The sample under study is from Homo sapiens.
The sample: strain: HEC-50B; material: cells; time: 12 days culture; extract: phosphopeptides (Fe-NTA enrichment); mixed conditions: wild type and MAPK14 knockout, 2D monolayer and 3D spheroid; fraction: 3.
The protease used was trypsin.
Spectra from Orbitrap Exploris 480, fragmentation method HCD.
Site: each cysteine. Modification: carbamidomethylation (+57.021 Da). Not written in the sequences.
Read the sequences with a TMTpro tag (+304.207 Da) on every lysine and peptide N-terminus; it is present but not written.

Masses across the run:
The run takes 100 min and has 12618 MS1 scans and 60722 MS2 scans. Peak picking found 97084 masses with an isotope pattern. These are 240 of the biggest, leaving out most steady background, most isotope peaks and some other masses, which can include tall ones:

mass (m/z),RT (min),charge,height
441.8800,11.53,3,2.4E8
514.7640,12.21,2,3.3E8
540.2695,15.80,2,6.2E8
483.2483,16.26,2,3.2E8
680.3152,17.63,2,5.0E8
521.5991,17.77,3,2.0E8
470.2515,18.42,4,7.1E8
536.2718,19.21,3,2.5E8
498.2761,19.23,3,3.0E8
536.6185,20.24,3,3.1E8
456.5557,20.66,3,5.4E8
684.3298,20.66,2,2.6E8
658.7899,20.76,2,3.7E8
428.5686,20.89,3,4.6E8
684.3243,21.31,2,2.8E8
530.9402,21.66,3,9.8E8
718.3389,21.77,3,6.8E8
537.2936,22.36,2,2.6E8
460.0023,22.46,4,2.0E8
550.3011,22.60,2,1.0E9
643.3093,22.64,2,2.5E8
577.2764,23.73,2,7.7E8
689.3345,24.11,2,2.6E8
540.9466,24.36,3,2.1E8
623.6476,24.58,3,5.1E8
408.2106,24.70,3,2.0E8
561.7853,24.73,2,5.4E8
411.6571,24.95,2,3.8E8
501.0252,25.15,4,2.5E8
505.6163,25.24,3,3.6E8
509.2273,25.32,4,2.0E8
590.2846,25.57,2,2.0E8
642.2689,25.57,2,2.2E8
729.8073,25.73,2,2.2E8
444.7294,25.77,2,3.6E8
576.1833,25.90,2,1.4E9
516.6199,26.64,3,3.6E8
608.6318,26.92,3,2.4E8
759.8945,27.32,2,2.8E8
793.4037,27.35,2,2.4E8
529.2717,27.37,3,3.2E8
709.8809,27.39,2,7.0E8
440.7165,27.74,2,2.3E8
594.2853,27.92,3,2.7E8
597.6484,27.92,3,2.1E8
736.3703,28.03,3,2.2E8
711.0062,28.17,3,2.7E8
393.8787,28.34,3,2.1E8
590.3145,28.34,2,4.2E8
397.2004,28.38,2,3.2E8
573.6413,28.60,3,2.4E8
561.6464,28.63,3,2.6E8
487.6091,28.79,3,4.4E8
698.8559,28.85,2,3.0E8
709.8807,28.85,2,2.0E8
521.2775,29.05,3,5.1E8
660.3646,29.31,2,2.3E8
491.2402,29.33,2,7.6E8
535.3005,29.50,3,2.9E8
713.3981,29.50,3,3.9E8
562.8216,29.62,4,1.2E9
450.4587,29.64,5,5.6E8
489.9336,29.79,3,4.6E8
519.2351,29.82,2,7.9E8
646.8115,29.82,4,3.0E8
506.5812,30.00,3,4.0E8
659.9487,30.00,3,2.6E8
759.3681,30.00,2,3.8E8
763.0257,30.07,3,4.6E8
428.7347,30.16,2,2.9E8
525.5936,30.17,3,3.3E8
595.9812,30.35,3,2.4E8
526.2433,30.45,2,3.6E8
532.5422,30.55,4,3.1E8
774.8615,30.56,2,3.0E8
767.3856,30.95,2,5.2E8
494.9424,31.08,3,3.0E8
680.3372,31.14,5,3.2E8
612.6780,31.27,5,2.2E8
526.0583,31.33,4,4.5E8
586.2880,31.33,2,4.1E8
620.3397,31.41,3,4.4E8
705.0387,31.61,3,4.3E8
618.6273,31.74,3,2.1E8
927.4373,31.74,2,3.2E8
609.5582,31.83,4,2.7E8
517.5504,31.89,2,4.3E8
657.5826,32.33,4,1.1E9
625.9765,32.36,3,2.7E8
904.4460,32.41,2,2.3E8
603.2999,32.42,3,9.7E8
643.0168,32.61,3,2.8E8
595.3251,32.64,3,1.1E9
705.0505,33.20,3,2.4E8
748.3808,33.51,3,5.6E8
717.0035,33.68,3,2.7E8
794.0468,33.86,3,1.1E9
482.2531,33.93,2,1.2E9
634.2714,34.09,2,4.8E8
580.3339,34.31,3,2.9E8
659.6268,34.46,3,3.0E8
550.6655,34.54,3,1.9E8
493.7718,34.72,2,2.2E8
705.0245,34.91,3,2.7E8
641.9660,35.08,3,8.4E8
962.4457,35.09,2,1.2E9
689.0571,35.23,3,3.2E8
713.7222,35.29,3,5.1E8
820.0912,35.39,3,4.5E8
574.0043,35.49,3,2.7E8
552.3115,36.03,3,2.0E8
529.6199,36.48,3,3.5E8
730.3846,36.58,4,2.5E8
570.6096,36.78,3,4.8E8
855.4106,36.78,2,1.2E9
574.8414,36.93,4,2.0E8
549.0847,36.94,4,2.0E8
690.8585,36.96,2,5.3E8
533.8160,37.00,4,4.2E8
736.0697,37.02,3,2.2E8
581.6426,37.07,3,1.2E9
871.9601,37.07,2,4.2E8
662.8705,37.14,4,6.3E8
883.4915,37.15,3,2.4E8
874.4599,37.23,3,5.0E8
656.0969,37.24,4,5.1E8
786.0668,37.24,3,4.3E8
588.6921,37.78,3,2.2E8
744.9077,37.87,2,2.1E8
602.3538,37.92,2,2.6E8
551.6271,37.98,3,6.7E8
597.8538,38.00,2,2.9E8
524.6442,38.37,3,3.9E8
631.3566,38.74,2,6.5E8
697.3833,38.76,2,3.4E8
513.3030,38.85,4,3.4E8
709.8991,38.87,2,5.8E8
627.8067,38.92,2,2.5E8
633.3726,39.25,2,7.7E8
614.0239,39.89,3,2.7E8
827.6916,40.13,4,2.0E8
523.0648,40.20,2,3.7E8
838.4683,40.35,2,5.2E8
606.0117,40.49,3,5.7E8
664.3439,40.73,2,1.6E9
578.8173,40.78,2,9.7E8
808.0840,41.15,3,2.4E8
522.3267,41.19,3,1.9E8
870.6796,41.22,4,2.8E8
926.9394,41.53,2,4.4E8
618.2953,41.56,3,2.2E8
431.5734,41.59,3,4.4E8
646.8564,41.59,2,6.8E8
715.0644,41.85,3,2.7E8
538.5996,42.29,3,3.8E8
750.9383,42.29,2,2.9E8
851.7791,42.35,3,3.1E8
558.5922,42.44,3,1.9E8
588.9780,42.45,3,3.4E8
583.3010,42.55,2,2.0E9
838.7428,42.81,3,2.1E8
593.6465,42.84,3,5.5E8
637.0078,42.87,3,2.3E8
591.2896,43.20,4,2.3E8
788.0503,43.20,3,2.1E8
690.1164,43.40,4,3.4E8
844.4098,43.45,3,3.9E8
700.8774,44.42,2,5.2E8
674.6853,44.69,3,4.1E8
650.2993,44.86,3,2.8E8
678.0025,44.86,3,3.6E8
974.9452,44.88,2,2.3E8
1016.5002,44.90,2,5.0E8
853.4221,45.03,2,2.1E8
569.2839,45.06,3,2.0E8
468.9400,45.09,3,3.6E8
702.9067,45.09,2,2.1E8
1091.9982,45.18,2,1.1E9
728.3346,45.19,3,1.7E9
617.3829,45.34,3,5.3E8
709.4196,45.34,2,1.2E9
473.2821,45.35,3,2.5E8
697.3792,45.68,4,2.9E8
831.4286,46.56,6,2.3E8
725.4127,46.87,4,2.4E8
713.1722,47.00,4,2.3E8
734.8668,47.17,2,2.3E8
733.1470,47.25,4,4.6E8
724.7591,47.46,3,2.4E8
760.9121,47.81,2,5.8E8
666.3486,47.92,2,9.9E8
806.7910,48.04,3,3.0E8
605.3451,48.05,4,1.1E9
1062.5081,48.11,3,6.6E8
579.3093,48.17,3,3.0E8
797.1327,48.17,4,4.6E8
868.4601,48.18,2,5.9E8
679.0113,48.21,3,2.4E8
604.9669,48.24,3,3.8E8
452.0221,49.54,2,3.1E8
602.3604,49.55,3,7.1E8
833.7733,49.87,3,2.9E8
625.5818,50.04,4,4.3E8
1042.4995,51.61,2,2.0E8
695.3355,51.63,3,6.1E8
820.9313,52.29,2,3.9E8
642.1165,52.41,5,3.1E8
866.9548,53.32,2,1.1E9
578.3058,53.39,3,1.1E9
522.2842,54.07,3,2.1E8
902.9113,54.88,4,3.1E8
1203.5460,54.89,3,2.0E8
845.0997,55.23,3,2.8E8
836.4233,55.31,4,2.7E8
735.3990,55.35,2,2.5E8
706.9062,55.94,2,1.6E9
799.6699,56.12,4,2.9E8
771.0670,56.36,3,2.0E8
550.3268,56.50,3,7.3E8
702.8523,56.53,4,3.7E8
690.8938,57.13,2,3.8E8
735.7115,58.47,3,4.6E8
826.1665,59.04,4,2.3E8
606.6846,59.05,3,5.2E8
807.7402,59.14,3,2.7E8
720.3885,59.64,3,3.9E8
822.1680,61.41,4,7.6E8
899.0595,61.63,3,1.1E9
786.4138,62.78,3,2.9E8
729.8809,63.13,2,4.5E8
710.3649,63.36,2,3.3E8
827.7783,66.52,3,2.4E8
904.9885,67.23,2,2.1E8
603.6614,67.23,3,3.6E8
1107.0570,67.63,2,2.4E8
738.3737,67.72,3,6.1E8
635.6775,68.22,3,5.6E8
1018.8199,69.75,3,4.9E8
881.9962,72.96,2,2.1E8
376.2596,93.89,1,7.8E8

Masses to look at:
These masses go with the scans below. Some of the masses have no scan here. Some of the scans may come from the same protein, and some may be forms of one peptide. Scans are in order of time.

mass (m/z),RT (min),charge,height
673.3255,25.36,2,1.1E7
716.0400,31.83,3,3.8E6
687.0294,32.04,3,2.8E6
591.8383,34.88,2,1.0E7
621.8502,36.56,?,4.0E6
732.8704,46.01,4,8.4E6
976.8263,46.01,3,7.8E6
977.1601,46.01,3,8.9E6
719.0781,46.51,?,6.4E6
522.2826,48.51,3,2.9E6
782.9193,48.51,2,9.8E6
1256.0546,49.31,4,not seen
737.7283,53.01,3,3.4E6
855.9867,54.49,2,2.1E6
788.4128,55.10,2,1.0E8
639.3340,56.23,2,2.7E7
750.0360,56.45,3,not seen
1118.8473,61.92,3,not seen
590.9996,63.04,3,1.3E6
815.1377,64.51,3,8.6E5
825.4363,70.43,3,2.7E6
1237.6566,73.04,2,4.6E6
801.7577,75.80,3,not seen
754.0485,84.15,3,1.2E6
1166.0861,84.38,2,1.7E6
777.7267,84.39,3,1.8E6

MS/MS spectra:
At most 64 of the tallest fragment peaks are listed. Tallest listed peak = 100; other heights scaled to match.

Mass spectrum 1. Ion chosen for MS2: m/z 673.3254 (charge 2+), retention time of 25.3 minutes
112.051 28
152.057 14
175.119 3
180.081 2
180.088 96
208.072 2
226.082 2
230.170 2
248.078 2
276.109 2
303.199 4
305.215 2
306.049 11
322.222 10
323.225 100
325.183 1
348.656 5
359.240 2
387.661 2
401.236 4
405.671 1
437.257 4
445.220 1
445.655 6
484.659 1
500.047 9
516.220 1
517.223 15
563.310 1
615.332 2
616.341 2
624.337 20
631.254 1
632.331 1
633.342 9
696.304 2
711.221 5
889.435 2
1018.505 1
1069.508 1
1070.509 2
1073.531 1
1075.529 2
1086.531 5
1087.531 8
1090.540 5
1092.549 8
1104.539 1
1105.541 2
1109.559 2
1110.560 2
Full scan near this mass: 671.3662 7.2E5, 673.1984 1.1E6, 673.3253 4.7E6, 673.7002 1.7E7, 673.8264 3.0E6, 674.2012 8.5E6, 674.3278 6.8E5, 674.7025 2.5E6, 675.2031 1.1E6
Fragment assignments:
- y1, 175.119
- whole tag, 305.215
- y3, 359.240
- b3, 563.310
- y5, 616.341
- precursor-H3PO4^2+, 624.337
- b4-H3PO4, 632.331
- b6-H3PO4, 889.435
Assignment: SGNS[Phospho]QELAR
Reliability: leaning

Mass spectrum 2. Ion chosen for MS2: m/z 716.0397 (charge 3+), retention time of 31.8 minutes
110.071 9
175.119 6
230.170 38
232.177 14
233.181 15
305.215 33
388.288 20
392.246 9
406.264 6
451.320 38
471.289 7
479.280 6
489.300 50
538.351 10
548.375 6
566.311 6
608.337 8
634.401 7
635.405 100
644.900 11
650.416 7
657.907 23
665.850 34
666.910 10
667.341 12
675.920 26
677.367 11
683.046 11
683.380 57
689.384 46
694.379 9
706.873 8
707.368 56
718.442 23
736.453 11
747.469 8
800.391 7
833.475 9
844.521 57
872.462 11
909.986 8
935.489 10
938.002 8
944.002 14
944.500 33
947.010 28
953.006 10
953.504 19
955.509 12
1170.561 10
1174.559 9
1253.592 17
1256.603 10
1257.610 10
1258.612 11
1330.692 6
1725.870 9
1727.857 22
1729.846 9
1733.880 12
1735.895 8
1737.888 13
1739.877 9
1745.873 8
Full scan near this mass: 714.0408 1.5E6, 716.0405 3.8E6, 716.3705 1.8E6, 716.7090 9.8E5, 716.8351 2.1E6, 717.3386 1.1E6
Fragment assignments:
- whole tag, 305.215
- b1, 392.246
- y1, 451.320
- b2, 479.280
- y2, 538.351
- b3, 566.311
- b6^2+, 608.337
- y3, 635.405
- b7^2+, 665.850
- precursor-H3PO4^3+, 683.380
- b8-H3PO4^2+, 707.368
- y4-H3PO4, 718.442
- y5-H3PO4, 833.475
- b7, 1330.692
Assignment: SSSCGKDT[Phospho]PSK
Reliability: confident

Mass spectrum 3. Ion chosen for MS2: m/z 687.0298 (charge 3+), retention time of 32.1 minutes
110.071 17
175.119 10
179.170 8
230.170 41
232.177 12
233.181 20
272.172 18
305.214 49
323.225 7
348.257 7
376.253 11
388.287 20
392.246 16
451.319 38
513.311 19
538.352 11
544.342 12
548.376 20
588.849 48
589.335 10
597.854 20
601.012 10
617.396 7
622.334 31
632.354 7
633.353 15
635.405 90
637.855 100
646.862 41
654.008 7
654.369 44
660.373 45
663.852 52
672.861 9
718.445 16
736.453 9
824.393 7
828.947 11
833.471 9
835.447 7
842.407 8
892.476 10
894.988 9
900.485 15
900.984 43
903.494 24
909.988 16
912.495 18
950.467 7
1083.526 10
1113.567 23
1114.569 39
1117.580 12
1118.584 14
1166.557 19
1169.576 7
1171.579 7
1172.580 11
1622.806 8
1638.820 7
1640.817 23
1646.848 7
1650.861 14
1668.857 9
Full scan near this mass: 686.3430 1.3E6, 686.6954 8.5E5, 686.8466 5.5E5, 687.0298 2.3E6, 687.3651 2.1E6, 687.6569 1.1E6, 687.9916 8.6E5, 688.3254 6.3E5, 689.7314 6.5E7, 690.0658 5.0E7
Against scan 2, this peptide measures about 87.03 Da lighter. Shared peaks include that scan's b1, y1, y2 and y3. Moved by the same mass, divided by the ion's charge: that scan's b7^2+ to 622.334 (b6^2+ here).
Fragment assignments:
- whole tag, 305.214
- b1, 392.246
- y1, 451.319
- y2, 538.352
- y3-H2O, 617.396
- b6^2+, 622.334
- y3, 635.405
- precursor-H3PO4^3+, 654.369
- b7-H3PO4^2+, 663.852
- y4-H3PO4, 718.445
- y5-H3PO4, 833.471
Assignment: SSCGKDT[Phospho]PSK
Reliability: fairly confident
Runners-up: SS[Phospho]CGKDTPSK (doubtful)
Same sequence; the site is what is uncertain.

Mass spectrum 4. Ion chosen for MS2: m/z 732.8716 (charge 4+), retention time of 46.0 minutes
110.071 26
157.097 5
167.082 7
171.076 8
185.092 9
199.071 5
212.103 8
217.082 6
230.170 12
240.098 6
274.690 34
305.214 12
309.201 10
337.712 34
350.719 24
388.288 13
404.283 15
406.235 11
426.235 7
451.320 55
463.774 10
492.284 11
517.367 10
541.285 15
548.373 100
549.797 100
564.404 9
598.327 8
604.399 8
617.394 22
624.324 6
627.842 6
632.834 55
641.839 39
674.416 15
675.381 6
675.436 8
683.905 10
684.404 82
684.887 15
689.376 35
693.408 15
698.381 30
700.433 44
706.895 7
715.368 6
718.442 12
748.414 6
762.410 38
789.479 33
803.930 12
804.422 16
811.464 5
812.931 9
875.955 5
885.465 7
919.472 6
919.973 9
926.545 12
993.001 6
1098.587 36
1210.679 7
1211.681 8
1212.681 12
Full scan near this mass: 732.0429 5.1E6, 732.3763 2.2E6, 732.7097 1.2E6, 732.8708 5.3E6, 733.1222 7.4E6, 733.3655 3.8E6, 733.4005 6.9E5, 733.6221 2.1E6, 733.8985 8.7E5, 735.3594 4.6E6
Fragment assignments:
- immonium H, 110.071
- internal PS-CO, 157.097
- internal PS-H2O, 167.082
- internal PS, 185.092
- internal SE-H2O, 199.071
- internal SE, 217.082
- y2^2+, 274.690
- whole tag, 305.214
- y3-H3PO4^2+, 309.201
- b1, 404.283
- internal PSIQ, 426.235
- y1, 451.320
- b6^2+, 463.774
- b7^2+, 492.284
- b2, 517.367
- b8-NH3^2+, 541.285
- y2, 548.373
- b8^2+, 549.797
- b9^2+, 598.327
- b3, 604.399
- y3-H3PO4, 617.394
- b10-H2O^2+, 632.834
- b10^2+, 641.839
- b4, 675.436
- b11-H2O^2+, 689.376
- b11^2+, 698.381
- y3, 715.368
- y4-H3PO4, 718.442
- b12^2+, 762.410
- b5, 789.479
- b13-H2O^2+, 803.930
- b13-NH3^2+, 804.422
- b13^2+, 812.931
- b15-H2O^2+, 875.955
- b16-H2O^2+, 919.472
- b16-NH3^2+, 919.973
- b6, 926.545
- b17^2+, 993.001
- b8, 1098.587
Assignment: VLSANHGDPSIQTSGSEQTS[Phospho]PK
Reliability: confident

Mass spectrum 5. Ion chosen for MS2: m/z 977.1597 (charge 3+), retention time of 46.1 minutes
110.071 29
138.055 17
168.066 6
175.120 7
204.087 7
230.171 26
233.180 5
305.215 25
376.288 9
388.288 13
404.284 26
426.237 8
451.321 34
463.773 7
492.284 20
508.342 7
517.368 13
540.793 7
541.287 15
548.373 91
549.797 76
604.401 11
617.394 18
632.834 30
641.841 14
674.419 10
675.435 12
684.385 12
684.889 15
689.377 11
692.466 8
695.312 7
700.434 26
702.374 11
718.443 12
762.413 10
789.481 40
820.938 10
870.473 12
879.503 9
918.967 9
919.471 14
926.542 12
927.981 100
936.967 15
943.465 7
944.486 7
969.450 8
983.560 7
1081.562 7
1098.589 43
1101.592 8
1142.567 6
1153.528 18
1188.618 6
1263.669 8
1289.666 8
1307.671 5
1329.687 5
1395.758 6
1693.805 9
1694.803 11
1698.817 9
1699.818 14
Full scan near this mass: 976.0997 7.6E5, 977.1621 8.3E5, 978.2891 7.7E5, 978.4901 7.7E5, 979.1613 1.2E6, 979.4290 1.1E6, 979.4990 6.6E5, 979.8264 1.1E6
Fragment assignments:
- immonium H, 110.071
- whole tag, 305.215
- a1, 376.288
- b1, 404.284
- internal PSIQ, 426.237
- y1, 451.321
- b6^2+, 463.773
- b7^2+, 492.284
- b2, 517.368
- b8-H2O^2+, 540.793
- b8-NH3^2+, 541.287
- y2, 548.373
- b8^2+, 549.797
- b3, 604.401
- y3-H3PO4, 617.394
- b10-H2O^2+, 632.834
- b10^2+, 641.841
- b4, 675.435
- b11-H2O^2+, 689.377
- y4-H3PO4, 718.443
- b12^2+, 762.413
- b5, 789.481
- b16-H2O^2+, 919.471
- b6, 926.542
- y5, 944.486
- b7, 983.560
- b8-NH3, 1081.562
- b8, 1098.589
- y10-H3PO4, 1307.671
- b11, 1395.758
Assignment: VLSANHGDPSIQTSGSEQTS[Phospho]PK with an M+1 precursor
Reliability: confident

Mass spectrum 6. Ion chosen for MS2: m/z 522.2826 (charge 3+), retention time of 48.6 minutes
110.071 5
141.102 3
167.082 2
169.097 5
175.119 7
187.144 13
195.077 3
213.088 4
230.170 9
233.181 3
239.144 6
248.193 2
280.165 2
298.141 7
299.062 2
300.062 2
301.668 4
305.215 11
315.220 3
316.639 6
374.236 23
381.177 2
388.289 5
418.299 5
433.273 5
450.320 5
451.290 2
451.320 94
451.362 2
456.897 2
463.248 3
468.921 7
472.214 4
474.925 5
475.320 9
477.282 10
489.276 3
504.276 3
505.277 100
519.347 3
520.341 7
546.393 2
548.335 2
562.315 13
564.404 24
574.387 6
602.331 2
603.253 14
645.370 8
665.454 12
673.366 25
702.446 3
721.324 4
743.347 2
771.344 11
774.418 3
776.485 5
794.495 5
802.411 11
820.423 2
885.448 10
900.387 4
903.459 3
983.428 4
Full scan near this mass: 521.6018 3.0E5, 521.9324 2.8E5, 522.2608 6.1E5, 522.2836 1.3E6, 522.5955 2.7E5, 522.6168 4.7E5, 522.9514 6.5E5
Fragment assignments:
- internal PA-CO, 141.102
- internal PA, 169.097
- internal PAE, 298.141
- whole tag, 305.215
- y5^2+, 433.273
- y1, 451.320
- b1, 472.214
- b2-H3PO4, 505.277
- y2-H2O, 546.393
- y2, 564.404
- b3-H3PO4, 602.331
- b2, 603.253
- y3, 665.454
- b4-H3PO4, 673.366
- a4, 743.347
- b4, 771.344
- y4-H2O, 776.485
- y4, 794.495
- b5-H3PO4, 802.411
- b5, 900.387
- b6-H3PO4, 903.459
- b6-H2O, 983.428
Assignment: S[Phospho]MPAETIK
Reliability: confident

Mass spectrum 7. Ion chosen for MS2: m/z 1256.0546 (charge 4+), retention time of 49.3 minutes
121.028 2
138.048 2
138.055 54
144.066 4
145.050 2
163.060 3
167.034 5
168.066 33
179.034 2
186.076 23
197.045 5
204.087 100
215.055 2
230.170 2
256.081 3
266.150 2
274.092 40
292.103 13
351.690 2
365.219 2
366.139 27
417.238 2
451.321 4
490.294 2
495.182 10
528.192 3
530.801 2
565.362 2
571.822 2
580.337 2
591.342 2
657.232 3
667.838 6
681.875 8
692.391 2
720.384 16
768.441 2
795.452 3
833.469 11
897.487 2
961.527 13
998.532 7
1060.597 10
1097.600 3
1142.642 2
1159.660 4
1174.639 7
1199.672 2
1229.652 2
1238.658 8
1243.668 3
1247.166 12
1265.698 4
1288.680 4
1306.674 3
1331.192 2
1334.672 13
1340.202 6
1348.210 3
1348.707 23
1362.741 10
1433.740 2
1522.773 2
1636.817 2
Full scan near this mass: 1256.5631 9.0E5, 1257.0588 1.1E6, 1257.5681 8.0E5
Fragment assignments: none made
Assignment: unidentified

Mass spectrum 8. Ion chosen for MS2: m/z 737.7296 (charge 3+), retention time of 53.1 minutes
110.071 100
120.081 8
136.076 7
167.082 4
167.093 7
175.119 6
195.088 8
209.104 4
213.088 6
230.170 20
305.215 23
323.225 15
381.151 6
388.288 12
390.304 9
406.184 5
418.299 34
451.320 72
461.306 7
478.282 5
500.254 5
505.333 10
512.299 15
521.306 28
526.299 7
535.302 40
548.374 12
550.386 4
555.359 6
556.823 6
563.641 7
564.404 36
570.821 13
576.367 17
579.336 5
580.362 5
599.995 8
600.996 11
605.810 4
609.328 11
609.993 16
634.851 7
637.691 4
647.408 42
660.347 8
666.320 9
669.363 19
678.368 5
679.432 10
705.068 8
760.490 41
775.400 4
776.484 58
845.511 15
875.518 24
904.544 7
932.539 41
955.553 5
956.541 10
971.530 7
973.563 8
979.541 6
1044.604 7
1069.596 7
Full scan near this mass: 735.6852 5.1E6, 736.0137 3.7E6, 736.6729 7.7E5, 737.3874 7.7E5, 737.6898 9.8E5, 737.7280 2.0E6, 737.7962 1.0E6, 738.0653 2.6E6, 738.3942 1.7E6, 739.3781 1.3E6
Fragment assignments:
- immonium H, 110.071
- internal GH-CO, 167.093
- internal GH, 195.088
- internal HA, 209.104
- internal PD, 213.088
- whole tag, 305.215
- internal N[Deamidated]GHA, 381.151
- a1, 390.304
- b1, 418.299
- y1, 451.320
- b2, 505.333
- b8-H2O^2+, 526.299
- b8^2+, 535.302
- a3, 548.374
- y2, 564.404
- b9^2+, 570.821
- b3, 576.367
- b10^2+, 634.851
- b4, 647.408
- b11-H3PO4^2+, 669.363
- y3, 679.432
- precursor-H3PO4^3+, 705.068
- b5, 760.490
- b13-H3PO4^2+, 775.400
- y4, 776.484
- y5-H3PO4, 845.511
- b6, 875.518
- a7, 904.544
- b7, 932.539
- y6-H3PO4, 973.563
- y7-H3PO4, 1044.604
- b8, 1069.596
Assignment: ISAALN[Deamidated]GHAQS[Phospho]PDIK
Reliability: fairly confident

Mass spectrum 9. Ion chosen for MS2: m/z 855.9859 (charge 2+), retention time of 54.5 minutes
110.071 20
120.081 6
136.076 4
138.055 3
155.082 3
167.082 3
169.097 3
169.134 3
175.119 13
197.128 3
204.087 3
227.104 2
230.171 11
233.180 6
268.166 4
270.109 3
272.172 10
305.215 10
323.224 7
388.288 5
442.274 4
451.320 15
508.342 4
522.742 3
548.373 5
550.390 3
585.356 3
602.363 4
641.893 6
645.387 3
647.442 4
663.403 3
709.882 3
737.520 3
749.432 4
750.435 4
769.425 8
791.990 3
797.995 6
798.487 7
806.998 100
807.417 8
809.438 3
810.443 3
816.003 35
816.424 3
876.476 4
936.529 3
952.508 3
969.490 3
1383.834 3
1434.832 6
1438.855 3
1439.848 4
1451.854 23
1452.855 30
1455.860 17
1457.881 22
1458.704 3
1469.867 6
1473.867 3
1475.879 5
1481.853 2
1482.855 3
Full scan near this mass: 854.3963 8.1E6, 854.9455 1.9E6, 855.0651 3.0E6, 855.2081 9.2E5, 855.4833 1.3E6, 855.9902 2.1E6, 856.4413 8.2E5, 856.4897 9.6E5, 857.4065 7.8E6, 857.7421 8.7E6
Fragment assignments:
- immonium F, 120.081
- y1, 175.119
- whole tag, 305.215
- y6, 602.363
- b1, 737.520
- y7, 749.432
- y7 iso1, 750.435
Assignment: KGS[Phospho]FSALVGR with an M+1 precursor
Reliability: tentative

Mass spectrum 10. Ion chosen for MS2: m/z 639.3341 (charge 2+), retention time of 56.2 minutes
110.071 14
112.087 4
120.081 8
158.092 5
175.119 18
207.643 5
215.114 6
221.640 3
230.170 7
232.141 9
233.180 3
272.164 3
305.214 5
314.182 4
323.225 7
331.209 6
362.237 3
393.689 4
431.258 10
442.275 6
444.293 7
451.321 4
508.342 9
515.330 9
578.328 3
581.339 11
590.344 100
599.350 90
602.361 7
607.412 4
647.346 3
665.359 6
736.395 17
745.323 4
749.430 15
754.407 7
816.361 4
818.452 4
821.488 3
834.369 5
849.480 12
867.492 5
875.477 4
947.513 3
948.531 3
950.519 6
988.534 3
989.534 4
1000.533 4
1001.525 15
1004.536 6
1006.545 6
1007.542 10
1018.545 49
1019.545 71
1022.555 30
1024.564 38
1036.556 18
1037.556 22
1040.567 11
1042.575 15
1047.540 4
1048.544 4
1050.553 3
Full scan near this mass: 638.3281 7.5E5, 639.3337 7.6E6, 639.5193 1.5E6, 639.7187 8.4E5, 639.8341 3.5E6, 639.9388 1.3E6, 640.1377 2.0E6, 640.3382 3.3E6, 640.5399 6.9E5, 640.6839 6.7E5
Fragment assignments:
- immonium R-NH3, 112.087
- immonium F, 120.081
- y1-NH3, 158.092
- y1, 175.119
- y2-NH3, 215.114
- y2, 232.141
- whole tag, 305.214
- y3-NH3, 314.182
- y3, 331.209
- b1, 362.237
- b2-H3PO4, 431.258
- y4, 444.293
- y5, 515.330
- b3-H3PO4, 578.328
- precursor-H3PO4^2+, 590.344
- y6, 602.361
- b4-H3PO4, 665.359
- b5-H3PO4, 736.395
- b4-H2O, 745.323
- y7, 749.430
- b5-H2O, 816.361
- y8-H3PO4, 818.452
- b5, 834.369
- b6-H3PO4, 849.480
Assignment: GS[Phospho]FSALVGR
Reliability: confident

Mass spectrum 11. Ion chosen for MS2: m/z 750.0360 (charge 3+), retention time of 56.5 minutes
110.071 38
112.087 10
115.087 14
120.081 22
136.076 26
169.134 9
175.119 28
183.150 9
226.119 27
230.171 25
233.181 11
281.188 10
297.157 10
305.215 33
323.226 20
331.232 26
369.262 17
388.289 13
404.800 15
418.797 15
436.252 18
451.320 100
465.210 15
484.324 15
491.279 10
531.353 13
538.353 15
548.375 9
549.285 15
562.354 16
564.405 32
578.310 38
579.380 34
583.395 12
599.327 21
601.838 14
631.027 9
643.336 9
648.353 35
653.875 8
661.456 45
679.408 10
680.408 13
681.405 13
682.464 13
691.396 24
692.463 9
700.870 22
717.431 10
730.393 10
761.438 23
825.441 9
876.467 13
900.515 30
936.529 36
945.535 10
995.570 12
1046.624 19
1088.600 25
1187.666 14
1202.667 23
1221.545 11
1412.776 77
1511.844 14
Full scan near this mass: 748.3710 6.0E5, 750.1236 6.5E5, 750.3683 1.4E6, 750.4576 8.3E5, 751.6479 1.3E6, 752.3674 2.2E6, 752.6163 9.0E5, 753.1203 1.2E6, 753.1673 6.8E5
Fragment assignments:
- whole tag, 305.215
- y3^2+, 331.232
- y1, 451.320
- b2, 549.285
- y2, 564.405
- b3, 648.353
- y3, 661.456
- b4, 761.438
- b5, 876.467
- b8, 1221.545
Assignment: EDVLDDDDAGS[Phospho]APLK
Reliability: confident

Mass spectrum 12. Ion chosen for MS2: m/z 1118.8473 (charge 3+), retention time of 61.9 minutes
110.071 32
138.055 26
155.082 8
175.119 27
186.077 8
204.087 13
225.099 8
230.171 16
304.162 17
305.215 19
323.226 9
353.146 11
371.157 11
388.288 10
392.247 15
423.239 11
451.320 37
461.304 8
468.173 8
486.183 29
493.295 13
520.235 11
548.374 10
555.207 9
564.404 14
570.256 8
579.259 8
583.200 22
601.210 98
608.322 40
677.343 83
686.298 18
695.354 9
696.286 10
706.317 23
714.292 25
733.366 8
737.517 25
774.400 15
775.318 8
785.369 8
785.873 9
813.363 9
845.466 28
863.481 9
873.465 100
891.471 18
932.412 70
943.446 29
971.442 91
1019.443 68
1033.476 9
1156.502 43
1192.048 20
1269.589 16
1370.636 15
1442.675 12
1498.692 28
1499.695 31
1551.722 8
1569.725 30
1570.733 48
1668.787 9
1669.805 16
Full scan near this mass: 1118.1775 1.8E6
Fragment assignments:
- immonium H, 110.071
- internal PG, 155.082
- y1, 175.119
- internal HS, 225.099
- y2, 304.162
- whole tag, 305.215
- internal PGSE, 371.157
- b1, 392.247
- internal ATLH, 423.239
- internal PGSED, 486.183
- b2, 493.295
- y4, 520.235
- internal PGSEDD, 601.210
- b3, 608.322
- b4-H3PO4, 677.343
- y5, 706.317
- b5-H3PO4, 774.400
- b4, 775.318
- y14^2+, 785.369
- y14^2+ iso1, 785.873
- b6-H3PO4, 873.465
- y7, 932.412
- a6, 943.446
- b6, 971.442
- y8, 1019.443
- y9, 1156.502
- y10, 1269.589
- y11, 1370.636
- y13, 1498.692
- y13 iso1, 1499.695
- y14-H2O, 1551.722
- y14, 1569.725
- y14 iso1, 1570.733
- y15, 1668.787
Assignment: STDS[Phospho]PVPGSEDDLVAGATLHSPEWSEER with an M+2 precursor
Reliability: confident

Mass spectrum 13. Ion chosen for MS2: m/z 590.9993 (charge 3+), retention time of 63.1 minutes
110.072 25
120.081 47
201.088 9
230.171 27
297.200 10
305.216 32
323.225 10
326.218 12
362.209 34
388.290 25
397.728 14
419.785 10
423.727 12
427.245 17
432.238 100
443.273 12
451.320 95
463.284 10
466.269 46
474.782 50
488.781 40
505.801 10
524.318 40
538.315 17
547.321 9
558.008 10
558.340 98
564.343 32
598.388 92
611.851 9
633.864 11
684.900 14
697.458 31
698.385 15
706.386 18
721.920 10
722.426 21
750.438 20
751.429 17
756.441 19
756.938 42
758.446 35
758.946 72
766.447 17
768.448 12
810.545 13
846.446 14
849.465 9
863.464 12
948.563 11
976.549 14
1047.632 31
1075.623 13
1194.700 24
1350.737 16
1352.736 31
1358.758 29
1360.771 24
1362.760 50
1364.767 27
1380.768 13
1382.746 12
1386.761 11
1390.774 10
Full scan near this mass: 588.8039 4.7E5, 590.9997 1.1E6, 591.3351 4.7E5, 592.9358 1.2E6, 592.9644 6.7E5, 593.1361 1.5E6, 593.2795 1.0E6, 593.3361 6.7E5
Fragment assignments:
- immonium F, 120.081
- whole tag, 305.216
- b3^2+, 362.209
- b4^2+, 397.728
- b5-H3PO4^2+, 432.238
- y1, 451.320
- b6-H3PO4^2+, 488.781
- b7-H3PO4^2+, 538.315
- precursor-H3PO4^3+, 558.340
- y2, 598.388
- b8-H3PO4^2+, 611.851
- y3, 697.458
- b3-NH3, 706.386
- y4, 810.545
- b5-H3PO4, 863.464
- b6-H3PO4, 976.549
- b7-H3PO4, 1075.623
Assignment: FRDAS[Phospho]LVFK
Reliability: confident

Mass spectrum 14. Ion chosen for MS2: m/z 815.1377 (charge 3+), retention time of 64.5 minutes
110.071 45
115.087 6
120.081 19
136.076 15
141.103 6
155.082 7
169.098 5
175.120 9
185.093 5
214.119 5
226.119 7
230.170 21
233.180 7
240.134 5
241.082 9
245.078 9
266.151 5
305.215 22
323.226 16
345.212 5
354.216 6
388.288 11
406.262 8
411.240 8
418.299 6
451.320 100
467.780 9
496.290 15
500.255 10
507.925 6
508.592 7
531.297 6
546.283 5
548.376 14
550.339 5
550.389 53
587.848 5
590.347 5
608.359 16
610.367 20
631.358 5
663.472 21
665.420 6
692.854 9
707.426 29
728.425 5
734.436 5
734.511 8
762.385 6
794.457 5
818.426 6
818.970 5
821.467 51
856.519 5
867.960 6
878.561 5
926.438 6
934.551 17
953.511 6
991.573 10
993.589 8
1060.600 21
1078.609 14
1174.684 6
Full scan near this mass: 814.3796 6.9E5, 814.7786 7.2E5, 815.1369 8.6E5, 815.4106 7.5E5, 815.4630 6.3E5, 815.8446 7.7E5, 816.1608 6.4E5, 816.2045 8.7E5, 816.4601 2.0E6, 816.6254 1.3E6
Fragment assignments:
- internal VN, 214.119
- whole tag, 305.215
- b1, 406.262
- y1, 451.320
- y2, 550.389
- b3-H2O, 590.347
- b3, 608.359
- y3, 663.472
- b4, 707.426
- y4, 734.511
- b5, 821.467
- y6, 878.561
- b6, 934.551
- b7, 991.573
- y7, 993.589
- b8-H2O, 1060.600
- b8, 1078.609
Assignment: TTTVNIGSISTADGSALVK
Reliability: confident

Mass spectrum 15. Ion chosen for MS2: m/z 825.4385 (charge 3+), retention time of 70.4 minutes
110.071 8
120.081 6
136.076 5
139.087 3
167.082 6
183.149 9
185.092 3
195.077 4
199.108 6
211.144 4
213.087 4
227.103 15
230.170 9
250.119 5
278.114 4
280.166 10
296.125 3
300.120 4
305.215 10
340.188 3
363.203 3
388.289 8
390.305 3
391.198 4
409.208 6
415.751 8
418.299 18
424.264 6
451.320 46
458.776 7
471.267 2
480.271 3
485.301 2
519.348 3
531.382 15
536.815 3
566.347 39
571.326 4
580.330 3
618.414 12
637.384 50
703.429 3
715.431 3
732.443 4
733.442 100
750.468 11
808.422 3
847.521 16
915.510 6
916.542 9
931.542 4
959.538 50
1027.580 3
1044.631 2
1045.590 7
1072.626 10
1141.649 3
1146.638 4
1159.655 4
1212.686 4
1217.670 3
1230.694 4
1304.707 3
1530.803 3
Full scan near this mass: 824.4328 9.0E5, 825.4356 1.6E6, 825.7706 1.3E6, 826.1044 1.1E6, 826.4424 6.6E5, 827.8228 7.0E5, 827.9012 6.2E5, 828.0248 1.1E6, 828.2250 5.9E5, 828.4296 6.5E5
Fragment assignments:
- internal PL-CO, 183.149
- internal DP-CO, 185.092
- internal PE-CO, 199.108
- internal PL, 211.144
- internal DP, 213.087
- internal PE, 227.103
- internal SDP, 300.120
- whole tag, 305.215
- internal PEL, 340.188
- a1, 390.305
- y5-NH3^2+, 415.751
- b1, 418.299
- y5^2+, 424.264
- y1, 451.320
- y6-H3PO4^2+, 458.776
- b2, 531.382
- y2, 566.347
- b3, 618.414
- y3, 637.384
- b4-H2O, 715.431
- b4, 733.442
- y4, 750.468
- y5, 847.521
- y6-H3PO4, 916.542
- a6, 931.542
- b6, 959.538
- a7, 1044.631
- y7-H3PO4, 1045.590
- b7, 1072.626
- b8-H2O, 1141.649
- y8-H3PO4, 1146.638
- b8, 1159.655
- b9-H2O, 1212.686
- y9-H3PO4, 1217.670
- b9, 1230.694
- y10-H3PO4, 1304.707
Assignment: LLSDPELSATES[Phospho]PLADK
Reliability: confident

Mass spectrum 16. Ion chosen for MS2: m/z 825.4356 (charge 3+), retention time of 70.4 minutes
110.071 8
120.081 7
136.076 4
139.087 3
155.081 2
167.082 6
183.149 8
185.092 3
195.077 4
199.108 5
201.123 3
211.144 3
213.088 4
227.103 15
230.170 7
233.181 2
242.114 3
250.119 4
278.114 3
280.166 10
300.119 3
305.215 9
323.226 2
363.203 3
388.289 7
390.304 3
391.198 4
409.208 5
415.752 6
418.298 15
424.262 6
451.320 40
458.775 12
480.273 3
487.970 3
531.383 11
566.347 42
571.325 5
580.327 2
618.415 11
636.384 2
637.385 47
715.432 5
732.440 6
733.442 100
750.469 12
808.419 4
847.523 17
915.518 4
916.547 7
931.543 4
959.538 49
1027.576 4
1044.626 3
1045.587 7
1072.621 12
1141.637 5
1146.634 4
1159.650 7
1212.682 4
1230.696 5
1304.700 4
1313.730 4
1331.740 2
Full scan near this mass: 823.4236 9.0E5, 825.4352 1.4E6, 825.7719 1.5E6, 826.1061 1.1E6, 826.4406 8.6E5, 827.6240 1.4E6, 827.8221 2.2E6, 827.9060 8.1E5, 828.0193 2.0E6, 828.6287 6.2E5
Same precursor as scan 15 and at about the same time. Shared peaks include that scan's b8, b9, y1, y2, y3, y4, y5 and y5^2+.
Fragment assignments:
- internal PL-CO, 183.149
- internal DP-CO, 185.092
- internal PE-CO, 199.108
- internal LS, 201.123
- internal PL, 211.144
- internal DP, 213.088
- internal PE, 227.103
- internal SDP, 300.119
- whole tag, 305.215
- a1, 390.304
- y5-NH3^2+, 415.752
- b1, 418.298
- y5^2+, 424.262
- y1, 451.320
- y6-H3PO4^2+, 458.775
- b2, 531.383
- y2, 566.347
- b3, 618.415
- y3, 637.385
- b4-H2O, 715.432
- b4, 733.442
- y4, 750.469
- y5, 847.523
- y6-H3PO4, 916.547
- a6, 931.543
- b6, 959.538
- a7, 1044.626
- y7-H3PO4, 1045.587
- b7, 1072.621
- b8-H2O, 1141.637
- y8-H3PO4, 1146.634
- b8, 1159.650
- b9-H2O, 1212.682
- b9, 1230.696
- y10-H3PO4, 1304.700
- b10-H2O, 1313.730
- b10, 1331.740
Assignment: LLSDPELSATES[Phospho]PLADK
Reliability: confident

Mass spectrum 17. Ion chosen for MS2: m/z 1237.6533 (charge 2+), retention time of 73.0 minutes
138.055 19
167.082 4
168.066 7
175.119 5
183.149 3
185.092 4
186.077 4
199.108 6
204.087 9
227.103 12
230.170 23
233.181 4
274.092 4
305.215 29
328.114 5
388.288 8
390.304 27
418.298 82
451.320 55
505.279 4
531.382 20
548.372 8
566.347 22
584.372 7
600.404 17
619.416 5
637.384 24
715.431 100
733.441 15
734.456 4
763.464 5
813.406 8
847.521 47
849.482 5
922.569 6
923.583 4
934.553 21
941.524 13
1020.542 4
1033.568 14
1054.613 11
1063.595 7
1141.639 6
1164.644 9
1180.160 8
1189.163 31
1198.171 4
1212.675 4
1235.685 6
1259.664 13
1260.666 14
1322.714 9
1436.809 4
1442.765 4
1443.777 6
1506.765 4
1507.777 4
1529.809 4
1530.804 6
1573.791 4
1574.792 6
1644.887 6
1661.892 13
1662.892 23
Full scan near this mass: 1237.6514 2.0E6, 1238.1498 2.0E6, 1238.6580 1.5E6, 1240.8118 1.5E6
Same neutral mass as scan 15, in a different charge state, but 3 min later. A modification may sit on another residue here, which would move the fragments between the two sites. Shared peaks include that scan's b1, b2, y1, y2, y3 and y5.
Fragment assignments:
- internal SP-H2O, 167.082
- internal SP, 185.092
- internal PE-CO, 199.108
- internal PE, 227.103
- whole tag, 305.215
- a1, 390.304
- b1, 418.298
- y1, 451.320
- b2, 531.382
- y2, 566.347
- b3-H3PO4, 600.404
- y3, 637.384
- b4-H3PO4, 715.431
- y4-NH3, 733.441
- b4, 813.406
- y5, 847.521
- y6, 934.553
- b6-H3PO4, 941.524
- b7-H3PO4, 1054.613
- y7, 1063.595
- b8-H3PO4, 1141.639
- y8, 1164.644
- b9-H3PO4, 1212.675
- y9, 1235.685
- y10, 1322.714
- b11-H3PO4, 1442.765
- b11-H3PO4 iso1, 1443.777
- b12-H3PO4, 1529.809
- b12-H3PO4 iso1, 1530.804
- y13, 1661.892
- y13 iso1, 1662.892
Assignment: LLS[Phospho]DPELSATESPLADK
Reliability: confident

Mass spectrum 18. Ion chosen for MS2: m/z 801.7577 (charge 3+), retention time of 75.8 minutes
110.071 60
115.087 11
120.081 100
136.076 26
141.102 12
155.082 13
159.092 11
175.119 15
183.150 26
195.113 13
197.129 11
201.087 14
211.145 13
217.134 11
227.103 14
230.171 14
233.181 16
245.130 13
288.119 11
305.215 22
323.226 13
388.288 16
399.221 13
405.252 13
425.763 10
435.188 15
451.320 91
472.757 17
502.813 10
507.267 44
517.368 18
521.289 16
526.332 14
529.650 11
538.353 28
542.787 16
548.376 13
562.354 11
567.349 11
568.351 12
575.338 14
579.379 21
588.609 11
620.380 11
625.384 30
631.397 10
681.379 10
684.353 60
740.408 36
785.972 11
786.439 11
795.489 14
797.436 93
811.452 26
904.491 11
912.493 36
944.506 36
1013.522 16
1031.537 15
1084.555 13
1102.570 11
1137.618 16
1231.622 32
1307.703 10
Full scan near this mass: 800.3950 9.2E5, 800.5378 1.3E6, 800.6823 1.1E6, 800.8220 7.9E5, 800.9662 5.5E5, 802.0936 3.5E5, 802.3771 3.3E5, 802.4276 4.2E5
Fragment assignments:
- immonium F, 120.081
- immonium Y, 136.076
- internal AE, 201.087
- internal SAE, 288.119
- whole tag, 305.215
- internal FSAE, 435.188
- y1, 451.320
- b2, 521.289
- y2, 538.353
- y3, 625.384
- b3, 684.353
- y4, 740.408
- b4, 797.436
- y5, 811.452
- y6, 912.493
- b5, 944.506
- b6-H2O, 1013.522
- b6, 1031.537
- b7-H2O, 1084.555
- b7, 1102.570
- b8, 1231.622
Assignment: SEYIFSAEFITADSSK
Reliability: confident

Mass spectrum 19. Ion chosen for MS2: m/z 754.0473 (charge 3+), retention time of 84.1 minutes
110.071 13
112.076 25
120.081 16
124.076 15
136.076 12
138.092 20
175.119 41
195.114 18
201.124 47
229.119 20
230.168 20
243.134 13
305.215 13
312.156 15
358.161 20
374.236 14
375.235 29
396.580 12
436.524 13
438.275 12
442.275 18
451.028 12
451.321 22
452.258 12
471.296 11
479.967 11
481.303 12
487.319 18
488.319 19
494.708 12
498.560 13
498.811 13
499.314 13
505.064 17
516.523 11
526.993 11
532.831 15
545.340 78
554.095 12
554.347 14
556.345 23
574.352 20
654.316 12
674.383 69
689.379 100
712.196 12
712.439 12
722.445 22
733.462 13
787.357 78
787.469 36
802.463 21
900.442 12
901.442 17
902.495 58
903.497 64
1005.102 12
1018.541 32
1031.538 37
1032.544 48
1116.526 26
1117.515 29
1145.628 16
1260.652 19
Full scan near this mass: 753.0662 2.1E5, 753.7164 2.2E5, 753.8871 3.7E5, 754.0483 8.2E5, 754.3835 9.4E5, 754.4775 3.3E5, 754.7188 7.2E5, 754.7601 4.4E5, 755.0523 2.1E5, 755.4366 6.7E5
Fragment assignments:
- y1, 175.119
- internal LS, 201.124
- internal DL, 229.119
- internal LE, 243.134
- whole tag, 305.215
- internal DLE, 358.161
- y3, 375.235
- y4-NH3, 471.296
- b2-H3PO4, 487.319
- y4, 488.319
- y5, 545.340
- b3-H3PO4, 574.352
- b3-H2O, 654.316
- y6, 674.383
- b4-H3PO4, 689.379
- b4, 787.357
- y7, 787.469
- b5-H3PO4, 802.463
- b5, 900.442
- y8, 902.495
- y8 iso1, 903.497
- b7-H3PO4, 1018.541
- y9, 1031.538
Assignment: S[Phospho]LSDLTDLEDIEGLTVR
Reliability: fairly confident

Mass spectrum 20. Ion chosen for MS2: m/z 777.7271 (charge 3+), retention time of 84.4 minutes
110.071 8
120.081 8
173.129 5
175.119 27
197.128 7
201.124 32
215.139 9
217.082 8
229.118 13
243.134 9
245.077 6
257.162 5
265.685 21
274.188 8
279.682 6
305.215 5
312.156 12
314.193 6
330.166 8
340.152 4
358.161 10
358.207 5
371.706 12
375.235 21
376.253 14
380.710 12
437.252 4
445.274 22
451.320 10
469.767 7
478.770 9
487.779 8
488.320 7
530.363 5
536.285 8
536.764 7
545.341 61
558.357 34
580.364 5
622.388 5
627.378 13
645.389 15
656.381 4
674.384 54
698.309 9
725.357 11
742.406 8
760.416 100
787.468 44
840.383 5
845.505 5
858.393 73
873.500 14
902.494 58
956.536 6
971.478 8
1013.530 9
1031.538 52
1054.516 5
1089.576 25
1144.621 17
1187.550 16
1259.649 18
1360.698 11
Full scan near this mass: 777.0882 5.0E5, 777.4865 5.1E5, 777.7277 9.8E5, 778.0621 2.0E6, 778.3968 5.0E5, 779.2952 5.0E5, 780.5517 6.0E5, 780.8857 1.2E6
Relative to scan 19, this peptide measures about 71.04 Da heavier. The peaks in common include scan 19's y1, y3, y4, y5, y6, y7, y8 and y9. Shifted by that mass: that scan's b4 to 858.393 (b5 here), b5 to 971.478 (b6 here).
Fragment assignments:
- internal LS-CO, 173.129
- y1, 175.119
- internal LT-H2O, 197.128
- internal LS, 201.124
- internal LT, 215.139
- internal TD, 217.082
- internal DL, 229.118
- internal LE, 243.134
- internal ED, 245.077
- y2-NH3, 257.162
- y2, 274.188
- whole tag, 305.215
- internal DLT-H2O, 312.156
- internal DLT, 330.166
- internal DLE-H2O, 340.152
- internal DLE, 358.161
- y3-NH3, 358.207
- y3, 375.235
- b1, 376.253
- b2-H3PO4, 445.274
- y4, 488.320
- y5, 545.341
- b3-H3PO4, 558.357
- b4-H3PO4, 645.389
- y6, 674.384
- b4-H2O, 725.357
- b5-H3PO4, 760.416
- y7, 787.468
- b5-H2O, 840.383
- b5, 858.393
- b6-H3PO4, 873.500
- y8, 902.494
- b6, 971.478
- y9-H2O, 1013.530
- y9, 1031.538
- b7-H2O, 1054.516
- b8-H3PO4, 1089.576
- y10, 1144.621
- b8, 1187.550
- y11, 1259.649
- y12, 1360.698
Assignment: AS[Phospho]LSDLTDLEDIEGLTVR
Reliability: confident

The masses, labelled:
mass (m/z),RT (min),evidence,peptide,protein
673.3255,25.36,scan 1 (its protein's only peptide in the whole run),SGNS[Phospho]QELAR (uncertain),"METTL16, if the peptide is right (rests on one peptide)"
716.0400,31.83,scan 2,SSSCGKDT[Phospho]PSK,RNMT
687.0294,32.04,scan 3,SSCGKDT[Phospho]PSK (site uncertain),RNMT
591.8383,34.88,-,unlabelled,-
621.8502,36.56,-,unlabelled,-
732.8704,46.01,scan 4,VLSANHGDPSIQTSGSEQTS[Phospho]PK,BICC1
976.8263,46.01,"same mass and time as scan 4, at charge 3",VLSANHGDPSIQTSGSEQTS[Phospho]PK,BICC1
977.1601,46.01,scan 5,VLSANHGDPSIQTSGSEQTS[Phospho]PK with an M+1 precursor,BICC1
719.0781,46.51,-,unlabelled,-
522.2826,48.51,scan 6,S[Phospho]MPAETIK,BICC1
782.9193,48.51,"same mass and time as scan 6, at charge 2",S[Phospho]MPAETIK,BICC1
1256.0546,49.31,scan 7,unlabelled,-
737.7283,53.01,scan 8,ISAALN[Deamidated]GHAQS[Phospho]PDIK,BICC1
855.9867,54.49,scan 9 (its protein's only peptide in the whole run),KGS[Phospho]FSALVGR with an M+1 precursor (uncertain),"CUL4A, if the peptide is right (rests on one peptide)"
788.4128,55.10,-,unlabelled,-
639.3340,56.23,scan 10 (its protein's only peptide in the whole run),GS[Phospho]FSALVGR,CUL4A (rests on one peptide)
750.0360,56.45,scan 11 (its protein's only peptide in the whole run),EDVLDDDDAGS[Phospho]APLK,BSG (rests on one peptide)
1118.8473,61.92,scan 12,STDS[Phospho]PVPGSEDDLVAGATLHSPEWSEER with an M+2 precursor,BICC1
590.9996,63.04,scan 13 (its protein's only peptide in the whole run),FRDAS[Phospho]LVFK,ABCE1 (rests on one peptide)
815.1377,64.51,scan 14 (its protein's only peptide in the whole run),TTTVNIGSISTADGSALVK,EXOSC8 (rests on one peptide)
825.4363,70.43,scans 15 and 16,LLSDPELSATES[Phospho]PLADK,BICC1
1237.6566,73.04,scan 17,LLS[Phospho]DPELSATESPLADK,BICC1
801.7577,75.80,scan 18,SEYIFSAEFITADSSK,RNMT
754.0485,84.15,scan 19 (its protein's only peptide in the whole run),S[Phospho]LSDLTDLEDIEGLTVR,RFFL (rests on one peptide)
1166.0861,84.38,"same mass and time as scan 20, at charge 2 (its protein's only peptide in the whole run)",AS[Phospho]LSDLTDLEDIEGLTVR,RFFL (rests on one peptide)
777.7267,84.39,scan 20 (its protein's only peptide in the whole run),AS[Phospho]LSDLTDLEDIEGLTVR,RFFL (rests on one peptide)

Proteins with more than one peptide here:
- Scans 2, 3 and 18: 3 peptides of mRNA cap guanine-N(7) methyltransferase (RNMT, O43148). These scans cover residues 70-80 and 249-264 of its 476 residues.
- Scans 4, 5, 6, 8, 12, 15, 16 and 17: 5 peptides of Protein bicaudal C homolog 1 (BICC1, Q9H694). These scans cover residues 23-50, 566-580, 593-614, 677-693 and 766-773 of its 974 residues.
- Scans 19 and 20: 2 peptides of E3 ubiquitin-protein ligase rififylin (RFFL, Q8WZ73). These scans cover residues 239-256 of its 363 residues.